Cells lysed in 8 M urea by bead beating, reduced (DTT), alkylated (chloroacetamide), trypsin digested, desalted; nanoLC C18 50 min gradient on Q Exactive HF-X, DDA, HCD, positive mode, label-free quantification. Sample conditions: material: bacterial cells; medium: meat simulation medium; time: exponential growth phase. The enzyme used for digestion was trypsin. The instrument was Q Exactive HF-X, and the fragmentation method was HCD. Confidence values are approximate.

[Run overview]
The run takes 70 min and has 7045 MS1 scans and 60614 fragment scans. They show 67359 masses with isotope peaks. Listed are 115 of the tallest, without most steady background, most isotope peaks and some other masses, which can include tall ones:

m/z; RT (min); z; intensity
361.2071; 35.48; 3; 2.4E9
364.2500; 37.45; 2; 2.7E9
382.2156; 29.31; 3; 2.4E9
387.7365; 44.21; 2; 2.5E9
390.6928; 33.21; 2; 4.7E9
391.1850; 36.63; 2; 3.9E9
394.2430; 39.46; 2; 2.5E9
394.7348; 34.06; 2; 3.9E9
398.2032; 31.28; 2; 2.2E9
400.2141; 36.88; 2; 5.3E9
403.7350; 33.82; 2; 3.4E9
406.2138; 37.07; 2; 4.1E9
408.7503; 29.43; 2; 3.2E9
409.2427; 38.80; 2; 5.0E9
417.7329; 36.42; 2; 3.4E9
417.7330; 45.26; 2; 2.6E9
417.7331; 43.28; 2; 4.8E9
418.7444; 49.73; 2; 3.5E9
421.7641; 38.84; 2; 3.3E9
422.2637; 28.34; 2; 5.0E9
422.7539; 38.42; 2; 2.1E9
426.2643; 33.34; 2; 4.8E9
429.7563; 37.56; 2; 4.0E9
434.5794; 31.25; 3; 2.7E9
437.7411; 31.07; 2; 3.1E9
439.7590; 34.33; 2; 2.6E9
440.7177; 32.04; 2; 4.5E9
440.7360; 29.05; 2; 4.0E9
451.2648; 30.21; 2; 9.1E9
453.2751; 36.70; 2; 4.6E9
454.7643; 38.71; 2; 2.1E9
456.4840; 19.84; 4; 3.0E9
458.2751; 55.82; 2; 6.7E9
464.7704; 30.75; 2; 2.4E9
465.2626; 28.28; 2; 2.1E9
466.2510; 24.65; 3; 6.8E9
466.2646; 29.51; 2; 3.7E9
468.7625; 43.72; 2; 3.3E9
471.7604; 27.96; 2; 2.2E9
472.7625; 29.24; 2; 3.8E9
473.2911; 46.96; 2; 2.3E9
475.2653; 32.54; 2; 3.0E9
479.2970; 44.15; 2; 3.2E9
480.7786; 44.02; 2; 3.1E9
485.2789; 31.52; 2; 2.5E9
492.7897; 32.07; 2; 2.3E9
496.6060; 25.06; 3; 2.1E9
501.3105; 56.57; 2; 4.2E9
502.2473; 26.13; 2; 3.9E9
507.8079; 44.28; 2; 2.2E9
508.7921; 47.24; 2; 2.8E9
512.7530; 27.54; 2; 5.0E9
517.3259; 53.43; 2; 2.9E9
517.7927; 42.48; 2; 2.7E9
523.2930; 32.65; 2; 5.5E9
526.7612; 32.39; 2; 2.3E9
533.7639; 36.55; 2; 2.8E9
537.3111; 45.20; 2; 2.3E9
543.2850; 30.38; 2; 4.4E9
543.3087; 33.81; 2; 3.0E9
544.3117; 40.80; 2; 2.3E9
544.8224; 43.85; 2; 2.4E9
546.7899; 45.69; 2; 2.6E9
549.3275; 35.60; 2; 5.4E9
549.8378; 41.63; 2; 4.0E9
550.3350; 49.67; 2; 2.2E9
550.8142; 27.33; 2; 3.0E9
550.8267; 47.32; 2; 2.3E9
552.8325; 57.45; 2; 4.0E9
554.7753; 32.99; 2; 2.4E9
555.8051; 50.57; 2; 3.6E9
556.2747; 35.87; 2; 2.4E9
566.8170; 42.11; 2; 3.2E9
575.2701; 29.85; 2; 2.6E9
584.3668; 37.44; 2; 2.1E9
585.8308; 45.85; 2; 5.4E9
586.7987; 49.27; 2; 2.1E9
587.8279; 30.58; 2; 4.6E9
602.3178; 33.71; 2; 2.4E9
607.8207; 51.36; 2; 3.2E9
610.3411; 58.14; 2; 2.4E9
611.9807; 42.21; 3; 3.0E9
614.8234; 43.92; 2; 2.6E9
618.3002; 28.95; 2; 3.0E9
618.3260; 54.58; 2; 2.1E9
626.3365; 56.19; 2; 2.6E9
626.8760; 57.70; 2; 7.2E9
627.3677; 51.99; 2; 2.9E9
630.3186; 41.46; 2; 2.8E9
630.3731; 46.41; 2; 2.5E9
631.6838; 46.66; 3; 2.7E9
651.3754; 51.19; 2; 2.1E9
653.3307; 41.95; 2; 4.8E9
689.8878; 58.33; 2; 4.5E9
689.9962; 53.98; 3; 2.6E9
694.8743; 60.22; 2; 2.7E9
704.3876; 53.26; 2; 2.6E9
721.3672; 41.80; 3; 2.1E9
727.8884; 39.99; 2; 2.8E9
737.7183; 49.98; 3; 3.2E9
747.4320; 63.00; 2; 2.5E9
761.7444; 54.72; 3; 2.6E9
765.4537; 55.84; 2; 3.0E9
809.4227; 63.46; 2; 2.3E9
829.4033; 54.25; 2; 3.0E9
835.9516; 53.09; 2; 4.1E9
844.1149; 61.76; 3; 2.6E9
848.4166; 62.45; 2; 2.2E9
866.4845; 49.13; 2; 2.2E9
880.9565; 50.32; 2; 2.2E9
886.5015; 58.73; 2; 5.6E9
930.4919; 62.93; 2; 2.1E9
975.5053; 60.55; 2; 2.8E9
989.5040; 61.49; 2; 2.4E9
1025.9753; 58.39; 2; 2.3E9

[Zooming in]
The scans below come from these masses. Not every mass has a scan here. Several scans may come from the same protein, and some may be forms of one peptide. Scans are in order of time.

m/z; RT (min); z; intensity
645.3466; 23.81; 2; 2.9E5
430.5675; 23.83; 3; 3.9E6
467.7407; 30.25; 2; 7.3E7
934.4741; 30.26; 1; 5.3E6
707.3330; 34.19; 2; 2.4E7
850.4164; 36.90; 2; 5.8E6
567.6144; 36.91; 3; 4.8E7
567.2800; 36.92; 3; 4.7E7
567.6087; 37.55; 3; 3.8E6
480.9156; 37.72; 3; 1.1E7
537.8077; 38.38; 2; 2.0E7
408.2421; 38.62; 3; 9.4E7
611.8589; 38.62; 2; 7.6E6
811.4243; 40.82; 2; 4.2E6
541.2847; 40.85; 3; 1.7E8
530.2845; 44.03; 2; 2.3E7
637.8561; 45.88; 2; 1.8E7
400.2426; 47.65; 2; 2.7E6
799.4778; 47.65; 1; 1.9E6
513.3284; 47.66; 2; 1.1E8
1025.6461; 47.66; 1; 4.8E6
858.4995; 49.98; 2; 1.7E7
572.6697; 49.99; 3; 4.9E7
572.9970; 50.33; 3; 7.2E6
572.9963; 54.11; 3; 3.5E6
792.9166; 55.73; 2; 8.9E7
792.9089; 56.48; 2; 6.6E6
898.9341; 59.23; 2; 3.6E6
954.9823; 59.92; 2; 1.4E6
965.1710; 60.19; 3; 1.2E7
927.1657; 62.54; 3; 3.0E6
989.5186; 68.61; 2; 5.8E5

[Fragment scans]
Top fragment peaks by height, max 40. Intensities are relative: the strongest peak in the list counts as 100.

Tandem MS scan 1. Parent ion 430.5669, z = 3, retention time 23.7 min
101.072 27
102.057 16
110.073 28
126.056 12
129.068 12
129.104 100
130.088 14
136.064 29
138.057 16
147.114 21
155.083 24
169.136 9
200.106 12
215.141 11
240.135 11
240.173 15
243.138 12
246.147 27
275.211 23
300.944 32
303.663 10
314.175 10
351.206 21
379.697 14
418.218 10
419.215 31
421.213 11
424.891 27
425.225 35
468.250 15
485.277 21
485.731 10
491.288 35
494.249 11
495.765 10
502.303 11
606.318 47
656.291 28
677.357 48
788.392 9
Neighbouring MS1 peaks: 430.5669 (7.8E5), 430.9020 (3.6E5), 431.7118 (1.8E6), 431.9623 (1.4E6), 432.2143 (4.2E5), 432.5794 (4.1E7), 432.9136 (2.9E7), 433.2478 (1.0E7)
Suggested sequence: [+43.0058]-KIEAQADSEKK
Match probability: 0.90
Fragment annotation: immonium Q (101.072), immonium E (102.057), y1-H2O (129.104), y1-NH3 (130.088), y1 (147.114), y4²⁺ (246.147), y2 (275.211), y5²⁺ (303.663), internal IEA (314.175), precursor-NH3³⁺ (424.891), precursor-NH3³⁺ 13C (425.225), b4-NH3 (468.250), b4 (485.277), y4 (491.288), y9-H2O²⁺ (494.249), y5 (606.318), y6 (677.357), y7-NH3 (788.392)

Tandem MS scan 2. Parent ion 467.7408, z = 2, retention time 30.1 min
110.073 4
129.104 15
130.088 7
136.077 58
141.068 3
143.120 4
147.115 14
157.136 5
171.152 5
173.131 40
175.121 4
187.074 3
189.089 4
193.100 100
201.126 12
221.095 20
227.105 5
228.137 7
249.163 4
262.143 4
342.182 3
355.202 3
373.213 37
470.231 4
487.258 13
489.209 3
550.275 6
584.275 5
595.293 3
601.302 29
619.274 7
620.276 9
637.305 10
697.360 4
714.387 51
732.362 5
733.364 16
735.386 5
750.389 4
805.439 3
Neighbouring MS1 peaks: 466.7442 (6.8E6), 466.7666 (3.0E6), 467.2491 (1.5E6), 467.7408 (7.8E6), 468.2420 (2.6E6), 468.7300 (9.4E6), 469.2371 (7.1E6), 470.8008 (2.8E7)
Suggested sequence: GYLNNPEK
Match probability: 0.99
Fragment annotation: y1-H2O (129.104), y1-NH3 (130.088), immonium Y (136.077), y1 (147.115), a2 (193.100), b2 (221.095), internal PE (227.105), internal LN (228.137), internal LNN (342.182), y3-H2O (355.202), y3 (373.213), y4-NH3 (470.231), y4 (487.258), y5-NH3 (584.275), y5 (601.302), y6-NH3 (697.360), y6 (714.387)

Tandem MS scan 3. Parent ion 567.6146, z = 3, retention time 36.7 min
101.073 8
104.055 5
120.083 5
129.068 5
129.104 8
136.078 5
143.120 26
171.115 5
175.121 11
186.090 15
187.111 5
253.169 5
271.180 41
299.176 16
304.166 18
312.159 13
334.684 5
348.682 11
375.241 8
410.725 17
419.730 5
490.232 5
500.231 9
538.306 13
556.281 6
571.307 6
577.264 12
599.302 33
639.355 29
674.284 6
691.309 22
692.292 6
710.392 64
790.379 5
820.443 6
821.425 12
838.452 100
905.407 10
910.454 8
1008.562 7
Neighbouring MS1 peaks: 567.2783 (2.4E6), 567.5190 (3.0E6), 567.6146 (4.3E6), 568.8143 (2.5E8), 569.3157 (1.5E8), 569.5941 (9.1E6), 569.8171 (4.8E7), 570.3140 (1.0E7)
Suggested sequence: AGHAYVPVDVNSADER via the M+1 peak
Match probability: 0.99
Fragment annotation: a2 (101.073), b2 (129.068), immonium Y (136.078), y1 (175.121), y2 (304.166), internal PVD (312.159), b7²⁺ (348.682), y4 (490.232), b5 (500.231), a6 (571.307), y5 (577.264), b6 (599.302), y6-NH3 (674.284), y6 (691.309), y7 (790.379), y8 (905.407), b9 (910.454)

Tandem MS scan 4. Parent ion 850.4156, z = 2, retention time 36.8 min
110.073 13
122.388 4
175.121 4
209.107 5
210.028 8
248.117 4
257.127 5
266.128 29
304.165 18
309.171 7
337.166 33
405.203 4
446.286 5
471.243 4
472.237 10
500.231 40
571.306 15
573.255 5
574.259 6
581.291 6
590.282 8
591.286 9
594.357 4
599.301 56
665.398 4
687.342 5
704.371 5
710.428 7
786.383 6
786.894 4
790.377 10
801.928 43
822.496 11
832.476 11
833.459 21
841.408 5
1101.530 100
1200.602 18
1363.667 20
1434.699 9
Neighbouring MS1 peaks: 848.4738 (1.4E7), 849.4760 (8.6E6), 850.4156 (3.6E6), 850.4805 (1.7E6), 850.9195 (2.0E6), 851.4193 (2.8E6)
Suggested sequence: AGHAYVPVDVNSADER
Match probability: 0.99
Fragment annotation: immonium H (110.073), y1 (175.121), internal HA (209.107), b3-H2O (248.117), b3 (266.128), y2 (304.165), a4 (309.171), b4 (337.166), internal HAYV (471.243), a5 (472.237), b5 (500.231), a6 (571.306), b6-H2O (581.291), b6 (599.301), y14²⁺ (786.383), y7 (790.377), precursor-H2O²⁺ (841.408), y10 (1101.530), y11 (1200.602), y12 (1363.667), y13 (1434.699)

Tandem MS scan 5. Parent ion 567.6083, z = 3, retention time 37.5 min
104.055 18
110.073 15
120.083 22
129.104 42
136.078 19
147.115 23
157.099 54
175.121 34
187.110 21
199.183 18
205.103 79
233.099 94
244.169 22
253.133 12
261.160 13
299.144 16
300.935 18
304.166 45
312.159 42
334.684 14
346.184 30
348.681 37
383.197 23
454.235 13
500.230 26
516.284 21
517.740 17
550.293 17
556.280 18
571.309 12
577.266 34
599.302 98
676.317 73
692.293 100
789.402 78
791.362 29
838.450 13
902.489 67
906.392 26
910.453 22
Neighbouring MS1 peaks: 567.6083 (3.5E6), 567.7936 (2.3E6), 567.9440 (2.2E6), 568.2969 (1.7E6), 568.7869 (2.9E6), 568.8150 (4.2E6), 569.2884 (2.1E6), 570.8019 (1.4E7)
Relative to scan 4, the neutral mass is about 0.99 Da heavier. The peaks in common include scan 4's b5, b6, y1 and y2. Shifted by that mass: that scan's y7 to 791.362.
Suggested sequence: AGHAYVPVDVN[+0.9840]SADER
Match probability: 0.99
Fragment annotation: immonium H (110.073), immonium Y (136.078), y1 (175.121), y2 (304.166), internal PVD (312.159), b7²⁺ (348.681), b5 (500.230), a6 (571.309), y5 (577.266), b6 (599.302), y6 (692.293), y7 (791.362), y8 (906.392), b9 (910.453)

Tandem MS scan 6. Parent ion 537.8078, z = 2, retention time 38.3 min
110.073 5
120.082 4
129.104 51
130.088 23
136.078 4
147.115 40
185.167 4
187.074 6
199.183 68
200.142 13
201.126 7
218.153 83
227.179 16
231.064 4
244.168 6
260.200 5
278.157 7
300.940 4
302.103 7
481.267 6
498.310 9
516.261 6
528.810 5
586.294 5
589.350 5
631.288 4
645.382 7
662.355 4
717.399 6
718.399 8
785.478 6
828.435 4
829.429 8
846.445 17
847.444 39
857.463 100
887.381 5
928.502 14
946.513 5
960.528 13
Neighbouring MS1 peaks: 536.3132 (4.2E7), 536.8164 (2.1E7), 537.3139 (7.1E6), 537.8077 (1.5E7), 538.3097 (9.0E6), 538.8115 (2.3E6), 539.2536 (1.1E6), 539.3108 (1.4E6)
Suggested sequence: LLDRFPDAK
Match probability: 0.99
Fragment annotation: immonium F (120.082), y1-H2O (129.104), y1-NH3 (130.088), y1 (147.115), internal DA (187.074), a2 (199.183), y2-H2O (200.142), y2-NH3 (201.126), y2 (218.153), b2 (227.179), y8²⁺ (481.267), b4 (498.310), internal DRFP (516.261), b5 (645.382), b7 (857.463), b8 (928.502)

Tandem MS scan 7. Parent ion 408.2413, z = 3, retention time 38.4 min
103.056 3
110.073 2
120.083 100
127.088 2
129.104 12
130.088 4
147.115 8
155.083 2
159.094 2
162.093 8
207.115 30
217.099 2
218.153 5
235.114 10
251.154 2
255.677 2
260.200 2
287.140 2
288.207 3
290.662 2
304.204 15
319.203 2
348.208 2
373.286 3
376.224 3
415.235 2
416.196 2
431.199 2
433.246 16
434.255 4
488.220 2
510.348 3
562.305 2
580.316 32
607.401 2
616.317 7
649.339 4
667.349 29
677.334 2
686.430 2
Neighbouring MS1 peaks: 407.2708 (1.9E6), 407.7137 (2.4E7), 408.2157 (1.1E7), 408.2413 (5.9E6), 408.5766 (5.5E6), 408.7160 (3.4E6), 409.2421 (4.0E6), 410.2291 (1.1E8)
Suggested sequence: KGPFADPHLLK
Match probability: 0.99
Fragment annotation: immonium H (110.073), immonium F (120.083), internal GP-CO (127.088), y1-H2O (129.104), y1-NH3 (130.088), y1 (147.115), internal GP (155.083), b4-NH3²⁺ (207.115), internal HL (251.154), y4²⁺ (255.677), y2 (260.200), y5²⁺ (304.204), internal PHL (348.208), y3 (373.286), internal PFAD (431.199), y4 (510.348), y5 (607.401), b6 (616.317)
Probably co-isolated: FSFGGTAK, 2+, precursor 407.71. Ions: y2 (218.153), y3 (319.203), y4 (376.224), y5 (433.246), y6 (580.316), y7 (667.349)

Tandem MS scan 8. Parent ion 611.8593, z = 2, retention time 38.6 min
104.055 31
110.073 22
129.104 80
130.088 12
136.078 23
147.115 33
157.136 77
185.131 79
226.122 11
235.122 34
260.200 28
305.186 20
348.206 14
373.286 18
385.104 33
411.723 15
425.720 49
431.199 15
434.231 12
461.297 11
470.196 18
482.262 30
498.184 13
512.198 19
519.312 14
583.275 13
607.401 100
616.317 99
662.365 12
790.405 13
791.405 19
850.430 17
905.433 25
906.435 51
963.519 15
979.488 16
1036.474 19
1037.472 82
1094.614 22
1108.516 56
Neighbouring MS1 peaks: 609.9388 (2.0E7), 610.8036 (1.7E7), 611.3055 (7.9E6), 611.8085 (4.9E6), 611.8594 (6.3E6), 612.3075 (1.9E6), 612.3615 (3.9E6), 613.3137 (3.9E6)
The same neutral mass as scan 7, in a different charge state and at about the same time. Recurring here: scan 7's b6, y1, y2, y3 and y5.
Suggested sequence: KGPFADPHLLK
Match probability: 0.99
Fragment annotation: immonium H (110.073), y1-H2O (129.104), y1-NH3 (130.088), y1 (147.115), y2 (260.200), internal PHL (348.206), y3 (373.286), b8²⁺ (425.720), b9²⁺ (482.262), y5 (607.401), b6 (616.317), b8 (850.430), b9 (963.519), y10 (1094.614)
Probably co-isolated: IAMDENLEGTK, 2+, precursor 610.80. Ions: b2 (185.131), y3 (305.186), b4 (431.199), y4 (434.231), y7 (790.405), y8 (905.433), y9 (1036.474)

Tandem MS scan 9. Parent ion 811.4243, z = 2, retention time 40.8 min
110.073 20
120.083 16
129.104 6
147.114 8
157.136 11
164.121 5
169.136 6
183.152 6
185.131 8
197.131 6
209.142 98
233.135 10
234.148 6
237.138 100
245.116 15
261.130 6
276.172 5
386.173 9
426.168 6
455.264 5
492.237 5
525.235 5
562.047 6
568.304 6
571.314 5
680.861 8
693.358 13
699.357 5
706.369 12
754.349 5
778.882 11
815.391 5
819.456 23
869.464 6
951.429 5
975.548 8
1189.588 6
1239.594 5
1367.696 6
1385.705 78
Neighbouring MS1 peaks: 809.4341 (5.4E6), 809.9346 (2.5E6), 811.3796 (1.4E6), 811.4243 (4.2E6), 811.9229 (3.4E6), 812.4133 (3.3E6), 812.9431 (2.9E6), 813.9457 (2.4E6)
Suggested sequence: HVPVFVQEDMVGHK
Match probability: 0.60
Lower-ranked matches: anything else (confidence 0.40)
Fragment annotation: immonium H (110.073), immonium F (120.083), y1-H2O (129.104), y1 (147.114), internal VP-CO (169.136), internal VP (197.131), a2 (209.142), b2 (237.138), y5 (571.314), y12²⁺ (693.358), y7 (815.391), y10 (1189.588), y12-H2O (1367.696), y12 (1385.705)

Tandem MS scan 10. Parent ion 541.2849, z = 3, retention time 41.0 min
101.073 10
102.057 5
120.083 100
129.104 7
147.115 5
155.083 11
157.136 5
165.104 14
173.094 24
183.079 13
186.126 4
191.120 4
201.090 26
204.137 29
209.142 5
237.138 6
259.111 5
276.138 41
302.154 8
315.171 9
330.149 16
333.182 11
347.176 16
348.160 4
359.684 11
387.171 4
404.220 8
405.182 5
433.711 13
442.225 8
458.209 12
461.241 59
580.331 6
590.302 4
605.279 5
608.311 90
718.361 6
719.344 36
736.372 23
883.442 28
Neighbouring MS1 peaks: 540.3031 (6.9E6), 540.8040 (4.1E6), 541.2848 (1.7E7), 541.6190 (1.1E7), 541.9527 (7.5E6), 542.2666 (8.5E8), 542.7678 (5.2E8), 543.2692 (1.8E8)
Suggested sequence: HVPVFVQEDMVGHK
Match probability: 0.60
Lower-ranked matches: anything else (confidence 0.40)
Fragment annotation: immonium F (120.083), y1 (147.115), a2 (209.142), b2 (237.138), b5 (580.331)

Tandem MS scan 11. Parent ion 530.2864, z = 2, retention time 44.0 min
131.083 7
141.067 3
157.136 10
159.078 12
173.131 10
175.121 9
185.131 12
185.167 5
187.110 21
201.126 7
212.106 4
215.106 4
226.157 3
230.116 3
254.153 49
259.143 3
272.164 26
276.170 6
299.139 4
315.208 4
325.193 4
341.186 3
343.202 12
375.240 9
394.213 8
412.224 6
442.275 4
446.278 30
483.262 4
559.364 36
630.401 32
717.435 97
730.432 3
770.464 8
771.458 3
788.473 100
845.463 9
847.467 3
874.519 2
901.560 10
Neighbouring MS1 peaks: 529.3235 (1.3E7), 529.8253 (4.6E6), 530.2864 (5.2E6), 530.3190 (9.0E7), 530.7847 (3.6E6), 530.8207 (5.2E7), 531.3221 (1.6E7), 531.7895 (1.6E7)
Suggested sequence: no reliable match

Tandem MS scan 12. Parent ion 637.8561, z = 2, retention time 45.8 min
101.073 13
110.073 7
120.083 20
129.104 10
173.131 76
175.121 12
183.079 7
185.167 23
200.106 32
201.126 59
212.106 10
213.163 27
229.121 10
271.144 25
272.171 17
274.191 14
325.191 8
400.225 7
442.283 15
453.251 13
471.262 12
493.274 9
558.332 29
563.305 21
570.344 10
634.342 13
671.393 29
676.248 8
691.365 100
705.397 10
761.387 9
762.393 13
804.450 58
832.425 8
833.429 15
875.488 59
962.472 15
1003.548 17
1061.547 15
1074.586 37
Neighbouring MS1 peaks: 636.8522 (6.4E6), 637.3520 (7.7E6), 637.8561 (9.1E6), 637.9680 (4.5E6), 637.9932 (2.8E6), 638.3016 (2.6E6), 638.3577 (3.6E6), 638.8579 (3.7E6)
Suggested sequence: TVAQAIGAGMISR
Match probability: 0.99
Fragment annotation: immonium Q (101.073), a2 (173.131), y1 (175.121), internal AQ (200.106), b2 (201.126), internal AQA (271.144), b4 (400.225), b5-H2O (453.251), b5 (471.262), y10-H2O²⁺ (493.274), y5 (563.305), y6 (634.342), y7 (691.365), y8 (804.450), y9 (875.488), y10 (1003.548), y11 (1074.586)

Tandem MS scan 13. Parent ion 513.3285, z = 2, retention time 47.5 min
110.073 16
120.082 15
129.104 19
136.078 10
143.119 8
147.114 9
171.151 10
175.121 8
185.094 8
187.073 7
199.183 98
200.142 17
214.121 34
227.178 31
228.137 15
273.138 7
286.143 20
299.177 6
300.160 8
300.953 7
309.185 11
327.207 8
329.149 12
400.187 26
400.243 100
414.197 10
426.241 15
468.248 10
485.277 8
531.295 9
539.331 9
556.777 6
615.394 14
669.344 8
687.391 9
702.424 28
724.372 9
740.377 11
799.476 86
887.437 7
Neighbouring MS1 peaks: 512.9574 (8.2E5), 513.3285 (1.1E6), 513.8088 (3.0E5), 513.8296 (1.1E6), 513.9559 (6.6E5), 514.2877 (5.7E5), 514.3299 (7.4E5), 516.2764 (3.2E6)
Suggested sequence: ILPSLQLNK
Match probability: 0.99
Fragment annotation: y1-H2O (129.104), y1 (147.114), internal PS (185.094), a2 (199.183), internal LN-CO (200.142), b2 (227.178), internal LN (228.137), y7²⁺ (400.243), internal PSLQ (426.241), y4-NH3 (485.277), y5 (615.394), y6 (702.424), y7 (799.476)

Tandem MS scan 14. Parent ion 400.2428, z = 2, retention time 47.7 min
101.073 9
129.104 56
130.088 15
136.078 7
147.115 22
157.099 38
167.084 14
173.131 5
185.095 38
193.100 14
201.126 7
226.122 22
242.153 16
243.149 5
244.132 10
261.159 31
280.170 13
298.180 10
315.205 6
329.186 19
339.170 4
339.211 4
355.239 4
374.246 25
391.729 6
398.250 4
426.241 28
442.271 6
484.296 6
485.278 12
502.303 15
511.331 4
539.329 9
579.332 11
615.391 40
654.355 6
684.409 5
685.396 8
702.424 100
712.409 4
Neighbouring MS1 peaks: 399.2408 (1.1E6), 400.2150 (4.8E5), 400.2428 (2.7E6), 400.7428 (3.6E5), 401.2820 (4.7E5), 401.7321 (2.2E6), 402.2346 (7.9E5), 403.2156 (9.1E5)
Against scan 13, this peptide measures about 226.17 Da lighter. The two peak together, so the shorter may have broken off the longer in the ion source. The peaks in common include scan 13's y1, y5 and y6.
Suggested sequence: PSLQLNK
Match probability: 0.99
Fragment annotation: immonium Q (101.073), y1-H2O (129.104), y1-NH3 (130.088), y1 (147.115), a2 (157.099), b2-H2O (167.084), internal SL-CO (173.131), b2 (185.095), internal SL (201.126), internal LQ (242.153), y2-H2O (243.149), y2-NH3 (244.132), y2 (261.159), b3-H2O (280.170), b3 (298.180), internal SLQ (329.186), internal LQL (355.239), y3 (374.246), precursor-NH3²⁺ (391.729), b4 (426.241), internal SLQL (442.271), y4-H2O (484.296), y4-NH3 (485.278), y4 (502.303), a5 (511.331), b5 (539.329), y5 (615.391), y6-H2O (684.409), y6-NH3 (685.396), y6 (702.424)

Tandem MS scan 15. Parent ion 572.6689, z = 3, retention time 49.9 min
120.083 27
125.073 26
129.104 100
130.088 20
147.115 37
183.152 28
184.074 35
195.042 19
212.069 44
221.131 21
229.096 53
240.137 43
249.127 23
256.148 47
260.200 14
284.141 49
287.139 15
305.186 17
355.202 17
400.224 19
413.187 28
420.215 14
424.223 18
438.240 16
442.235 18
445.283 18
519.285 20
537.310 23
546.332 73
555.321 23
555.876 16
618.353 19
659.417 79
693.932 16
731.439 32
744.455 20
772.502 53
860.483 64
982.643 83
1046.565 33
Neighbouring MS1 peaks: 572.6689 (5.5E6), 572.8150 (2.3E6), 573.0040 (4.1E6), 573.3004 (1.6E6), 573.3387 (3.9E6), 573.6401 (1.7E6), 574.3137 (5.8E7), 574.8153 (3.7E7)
Suggested sequence: NNTFEKPILLTNAIK
Match probability: 0.99
Fragment annotation: immonium F (120.083), y1-H2O (129.104), y1-NH3 (130.088), y1 (147.115), b2-NH3 (212.069), internal TF-CO (221.131), b2 (229.096), internal TF (249.127), y2 (260.200), internal TNA (287.139), internal EKP (355.202), internal LTNA (400.224), y4 (445.283), y5 (546.332), y10²⁺ (555.876), y6 (659.417), y12²⁺ (693.932), y13²⁺ (744.455), y7 (772.502), y9 (982.643)

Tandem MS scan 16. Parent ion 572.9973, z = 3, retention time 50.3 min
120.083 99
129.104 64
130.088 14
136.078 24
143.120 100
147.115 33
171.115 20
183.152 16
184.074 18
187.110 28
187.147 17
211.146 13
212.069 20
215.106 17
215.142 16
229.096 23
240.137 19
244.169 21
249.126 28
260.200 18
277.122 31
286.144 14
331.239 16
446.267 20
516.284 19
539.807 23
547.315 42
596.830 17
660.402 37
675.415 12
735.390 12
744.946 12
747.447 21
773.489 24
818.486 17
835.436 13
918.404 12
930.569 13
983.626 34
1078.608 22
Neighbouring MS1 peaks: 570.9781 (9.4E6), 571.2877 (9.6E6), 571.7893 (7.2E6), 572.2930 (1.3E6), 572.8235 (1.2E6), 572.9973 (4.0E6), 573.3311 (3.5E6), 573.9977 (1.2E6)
Relative to scan 15, this peptide measures about 0.99 Da heavier. Recurring here: scan 15's b2, y1 and y2. Moved by the same mass: scan 15's y4 to 446.267, y5 to 547.315, y6 to 660.402, y7 to 773.489, y9 to 983.626.
Suggested sequence: NNTFEKPILLTN[+0.9840]AIK
Match probability: 0.99
Fragment annotation: immonium F (120.083), y1-H2O (129.104), y1-NH3 (130.088), y1 (147.115), b2-NH3 (212.069), b2 (229.096), y2 (260.200), y3 (331.239), y4 (446.267), y5 (547.315), y6 (660.402), y13²⁺ (744.946), y7 (773.489), y9 (983.626)

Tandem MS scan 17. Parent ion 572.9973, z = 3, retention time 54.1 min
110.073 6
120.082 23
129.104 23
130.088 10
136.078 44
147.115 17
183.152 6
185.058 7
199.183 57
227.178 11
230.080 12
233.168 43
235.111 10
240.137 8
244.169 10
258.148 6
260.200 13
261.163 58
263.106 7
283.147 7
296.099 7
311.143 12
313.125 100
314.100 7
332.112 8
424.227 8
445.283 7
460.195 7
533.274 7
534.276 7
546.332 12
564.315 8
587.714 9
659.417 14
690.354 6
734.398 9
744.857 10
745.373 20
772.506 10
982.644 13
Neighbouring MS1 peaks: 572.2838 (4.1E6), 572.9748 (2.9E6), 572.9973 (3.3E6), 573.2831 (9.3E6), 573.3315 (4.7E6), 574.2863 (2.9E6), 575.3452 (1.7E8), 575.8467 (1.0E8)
Relative to scan 15, the neutral mass is about 0.99 Da heavier. Recurring here: that scan's y1, y2, y4, y5, y6, y7 and y9. Shifted by that mass: that scan's b2 to 230.080.
Suggested sequence: N[+0.9840]NTFEKPILLTNAIK
Match probability: 0.60
Lower-ranked matches: NN[+0.9840]TFEKPILLTNAIK (confidence 0.40)
The doubt is over which residue is modified.
Fragment annotation for the leading candidate: immonium F (120.082), y1-H2O (129.104), y1-NH3 (130.088), y1 (147.115), b2 (230.080), y2 (260.200), b3-NH3 (314.100), y4 (445.283), y5 (546.332), y6 (659.417), y7 (772.506), y9 (982.644)

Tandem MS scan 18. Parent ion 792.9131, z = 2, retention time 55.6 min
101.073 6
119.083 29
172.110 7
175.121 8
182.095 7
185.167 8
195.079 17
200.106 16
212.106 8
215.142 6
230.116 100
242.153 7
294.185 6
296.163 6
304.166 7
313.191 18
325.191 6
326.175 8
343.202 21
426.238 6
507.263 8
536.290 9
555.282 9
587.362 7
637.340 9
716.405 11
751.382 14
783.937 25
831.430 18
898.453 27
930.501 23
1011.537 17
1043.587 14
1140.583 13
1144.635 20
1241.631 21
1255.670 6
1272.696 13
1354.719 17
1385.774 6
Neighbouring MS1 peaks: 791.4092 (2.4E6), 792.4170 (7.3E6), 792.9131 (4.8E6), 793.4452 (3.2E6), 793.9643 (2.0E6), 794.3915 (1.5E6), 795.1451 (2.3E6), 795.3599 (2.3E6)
Suggested sequence: TQLTEIFNTGNAFK via the M+1 peak
Match probability: 0.90
Fragment annotation: immonium Q (101.073), b2-H2O (212.106), internal LT (215.142), b2 (230.116), internal QL (242.153), y2 (294.185), b3-H2O (325.191), b3-NH3 (326.175), b3 (343.202), b4-H2O (426.238), y5 (536.290), b5-H2O (555.282), y6 (637.340), y7 (751.382), y8 (898.453), y9 (1011.537), y10 (1140.583), y11 (1241.631), y12 (1354.719)

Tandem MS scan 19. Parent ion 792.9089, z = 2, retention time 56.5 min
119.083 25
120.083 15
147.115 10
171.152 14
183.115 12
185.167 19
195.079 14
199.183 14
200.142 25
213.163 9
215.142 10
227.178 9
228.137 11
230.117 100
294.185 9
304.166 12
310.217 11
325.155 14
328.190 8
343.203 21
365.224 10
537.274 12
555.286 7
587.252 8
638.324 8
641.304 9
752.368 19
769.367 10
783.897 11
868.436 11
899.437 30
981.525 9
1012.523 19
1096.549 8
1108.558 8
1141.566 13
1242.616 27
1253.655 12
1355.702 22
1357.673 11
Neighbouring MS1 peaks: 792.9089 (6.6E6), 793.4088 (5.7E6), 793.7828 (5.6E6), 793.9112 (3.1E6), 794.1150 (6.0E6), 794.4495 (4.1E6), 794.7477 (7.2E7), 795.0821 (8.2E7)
Suggested sequence: TQLTEIFNTGN[+0.9840]AFK
Match probability: 0.98
Fragment annotation: immonium F (120.083), y1 (147.115), internal LT (215.142), b2 (230.117), y2 (294.185), b3 (343.203), y3 (365.224), y5 (537.274), b5-H2O (555.286), y6 (638.324), y7 (752.368), precursor-H2O²⁺ (783.897), y8 (899.437), y9 (1012.523), y10 (1141.566), y11 (1242.616), y12 (1355.702)

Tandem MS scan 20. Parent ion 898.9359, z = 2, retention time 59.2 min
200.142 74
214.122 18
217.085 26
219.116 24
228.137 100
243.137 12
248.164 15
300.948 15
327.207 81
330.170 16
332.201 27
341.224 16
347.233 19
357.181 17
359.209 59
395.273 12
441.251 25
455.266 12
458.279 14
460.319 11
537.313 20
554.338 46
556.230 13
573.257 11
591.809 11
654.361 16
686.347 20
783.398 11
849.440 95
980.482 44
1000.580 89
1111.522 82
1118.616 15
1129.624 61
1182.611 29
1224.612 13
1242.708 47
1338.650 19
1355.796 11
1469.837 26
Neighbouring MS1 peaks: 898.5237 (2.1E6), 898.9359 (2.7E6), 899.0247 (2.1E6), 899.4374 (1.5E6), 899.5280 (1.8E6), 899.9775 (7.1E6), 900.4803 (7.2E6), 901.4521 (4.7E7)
Suggested sequence: SELENIMMPYMVPSR
Match probability: 0.99
Fragment annotation: b2 (217.085), b3 (330.170), internal LEN (357.181), y3 (359.209), y4-NH3 (441.251), y4 (458.279), b5-NH3 (556.230), b5 (573.257), b6 (686.347), y7 (849.440), y8 (980.482), y9 (1111.522), y10 (1224.612), y11 (1338.650)

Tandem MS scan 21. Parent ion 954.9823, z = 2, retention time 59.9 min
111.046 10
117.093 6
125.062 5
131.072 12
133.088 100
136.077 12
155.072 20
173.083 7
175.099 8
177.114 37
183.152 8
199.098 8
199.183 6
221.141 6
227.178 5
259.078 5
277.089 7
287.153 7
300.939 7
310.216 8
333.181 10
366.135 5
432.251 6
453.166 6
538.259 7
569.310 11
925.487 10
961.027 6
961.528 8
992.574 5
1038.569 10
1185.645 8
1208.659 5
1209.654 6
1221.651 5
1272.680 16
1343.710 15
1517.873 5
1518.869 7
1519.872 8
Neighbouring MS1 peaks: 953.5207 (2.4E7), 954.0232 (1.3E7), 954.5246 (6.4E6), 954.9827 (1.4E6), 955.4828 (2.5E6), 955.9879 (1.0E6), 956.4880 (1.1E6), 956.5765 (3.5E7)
Suggested sequence: YSDSLASFIENLHVADK
Match probability: 0.99
Fragment annotation: immonium Y (136.077), y3 (333.181), b3 (366.135), y4 (432.251), b4 (453.166), y5 (569.310), y8 (925.487), y9 (1038.569), y10 (1185.645), y11 (1272.680), y12 (1343.710)

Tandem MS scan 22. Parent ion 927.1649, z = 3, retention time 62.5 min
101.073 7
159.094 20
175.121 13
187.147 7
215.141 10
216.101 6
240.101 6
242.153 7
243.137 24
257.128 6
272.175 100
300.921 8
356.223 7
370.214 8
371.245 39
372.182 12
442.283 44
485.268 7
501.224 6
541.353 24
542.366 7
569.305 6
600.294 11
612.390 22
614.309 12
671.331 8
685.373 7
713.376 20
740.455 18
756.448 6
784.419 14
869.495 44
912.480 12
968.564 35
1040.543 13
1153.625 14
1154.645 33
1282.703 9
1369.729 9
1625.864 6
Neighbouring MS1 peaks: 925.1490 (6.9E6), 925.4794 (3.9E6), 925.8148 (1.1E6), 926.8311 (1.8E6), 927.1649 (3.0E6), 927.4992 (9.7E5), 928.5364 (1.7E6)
Suggested sequence: IELEEVAQQLQQSQWVEQAVAVPR via the M+1 peak
Match probability: 0.99
Fragment annotation: immonium Q (101.073), immonium W (159.094), y1 (175.121), a2 (215.141), internal QS (216.101), internal QL (242.153), b2 (243.137), internal QQ (257.128), y2 (272.175), b3 (356.223), internal QQL (370.214), y3 (371.245), internal ELE (372.182), y4 (442.283), b4 (485.268), internal ELEE (501.224), y5 (541.353), y6 (612.390), b5 (614.309), y12²⁺ (685.373), b6 (713.376), y7 (740.455), b7 (784.419), y8 (869.495), b8 (912.480), y9 (968.564), b9 (1040.543), b10 (1153.625), y10 (1154.645), y11 (1282.703), y12 (1369.729), y14 (1625.864)

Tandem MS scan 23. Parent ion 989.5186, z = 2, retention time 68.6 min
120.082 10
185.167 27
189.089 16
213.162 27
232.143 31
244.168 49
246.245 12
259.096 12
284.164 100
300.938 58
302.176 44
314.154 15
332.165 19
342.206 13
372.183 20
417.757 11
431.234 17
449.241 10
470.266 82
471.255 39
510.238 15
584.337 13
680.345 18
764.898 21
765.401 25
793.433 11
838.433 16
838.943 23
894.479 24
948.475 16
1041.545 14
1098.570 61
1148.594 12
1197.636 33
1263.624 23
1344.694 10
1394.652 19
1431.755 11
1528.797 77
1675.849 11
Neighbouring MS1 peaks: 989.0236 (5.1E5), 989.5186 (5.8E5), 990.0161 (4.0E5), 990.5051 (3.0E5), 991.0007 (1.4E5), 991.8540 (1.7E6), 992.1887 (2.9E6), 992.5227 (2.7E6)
Suggested sequence: STIFPSFVGFTIAVYDGR via the M+1 peak
Match probability: 0.99
Fragment annotation: immonium F (120.082), b2 (189.089), y2 (232.143), b3-H2O (284.164), b3 (302.176), internal FPS-H2O (314.154), internal FPS (332.165), b4-H2O (431.234), b4 (449.241), y4 (510.238), y6 (680.345), y14²⁺ (764.898), y14²⁺ 13C (765.401), y7 (793.433), y15²⁺ (838.433), y8 (894.479), y9 (1041.545), y10 (1098.570), y11 (1197.636), y12 (1344.694), y13 (1431.755), y14 (1528.797), y15 (1675.849)

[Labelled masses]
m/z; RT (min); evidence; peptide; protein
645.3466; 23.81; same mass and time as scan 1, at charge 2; [+43.0058]-KIEAQADSEKK; rpsS
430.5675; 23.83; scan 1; [+43.0058]-KIEAQADSEKK; rpsS
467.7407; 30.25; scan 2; GYLNNPEK; dltA
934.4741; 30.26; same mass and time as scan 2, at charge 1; GYLNNPEK; dltA
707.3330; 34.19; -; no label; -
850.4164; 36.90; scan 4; AGHAYVPVDVNSADER; dltA
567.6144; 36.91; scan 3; AGHAYVPVDVNSADER via the M+1 peak; dltA
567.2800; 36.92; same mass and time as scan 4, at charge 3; AGHAYVPVDVNSADER; dltA
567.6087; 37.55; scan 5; AGHAYVPVDVN[+0.9840]SADER; dltA
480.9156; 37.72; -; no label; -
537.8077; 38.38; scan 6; LLDRFPDAK; dltA
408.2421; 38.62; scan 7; KGPFADPHLLK; rpsS
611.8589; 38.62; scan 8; KGPFADPHLLK; rpsS
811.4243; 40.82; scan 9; HVPVFVQEDMVGHK (uncertain); rpsS, if the peptide is right
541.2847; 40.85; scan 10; HVPVFVQEDMVGHK (uncertain); rpsS, if the peptide is right
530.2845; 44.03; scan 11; no label; -
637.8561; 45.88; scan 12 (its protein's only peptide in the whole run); TVAQAIGAGMISR; Na+/H+ antiporter (A0ABM9V7Y2) (rests on one peptide)
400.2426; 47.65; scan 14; PSLQLNK; dltA
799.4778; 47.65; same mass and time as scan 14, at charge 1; PSLQLNK; dltA
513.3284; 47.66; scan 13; ILPSLQLNK; dltA
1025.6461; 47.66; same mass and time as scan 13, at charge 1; ILPSLQLNK; dltA
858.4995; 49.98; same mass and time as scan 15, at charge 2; NNTFEKPILLTNAIK; dltA
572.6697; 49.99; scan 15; NNTFEKPILLTNAIK; dltA
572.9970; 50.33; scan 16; NNTFEKPILLTN[+0.9840]AIK; dltA
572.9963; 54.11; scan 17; N[+0.9840]NTFEKPILLTNAIK (site uncertain); dltA
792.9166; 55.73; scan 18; TQLTEIFNTGNAFK via the M+1 peak; dltA
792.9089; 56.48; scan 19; TQLTEIFNTGN[+0.9840]AFK; dltA
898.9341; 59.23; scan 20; SELENIMMPYMVPSR; dltA
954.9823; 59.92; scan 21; YSDSLASFIENLHVADK; dltA
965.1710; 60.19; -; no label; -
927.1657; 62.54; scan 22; IELEEVAQQLQQSQWVEQAVAVPR via the M+1 peak; dltA
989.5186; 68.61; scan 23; STIFPSFVGFTIAVYDGR via the M+1 peak; rpsS

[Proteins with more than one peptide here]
- Scans 1, 7, 8 and 23: 3 peptides of Small ribosomal subunit protein uS19 (rpsS, A0A9Q3SW90). These scans cover residues 7-28 and 38-55 of its 93 residues. Scans 9 and 10 may belong here too.
- Scans 2, 3, 4, 5, 6, 13, 14, 15, 16, 17, 18, 19, 20, 21 and 22: 10 peptides of D-alanine--D-alanyl carrier protein ligase (dltA, A0ABP2B4D5). These scans cover residues 38-54, 77-92, 124-137, 232-240, 283-291, 360-367, 412-435 and 453-482 of its 510 residues.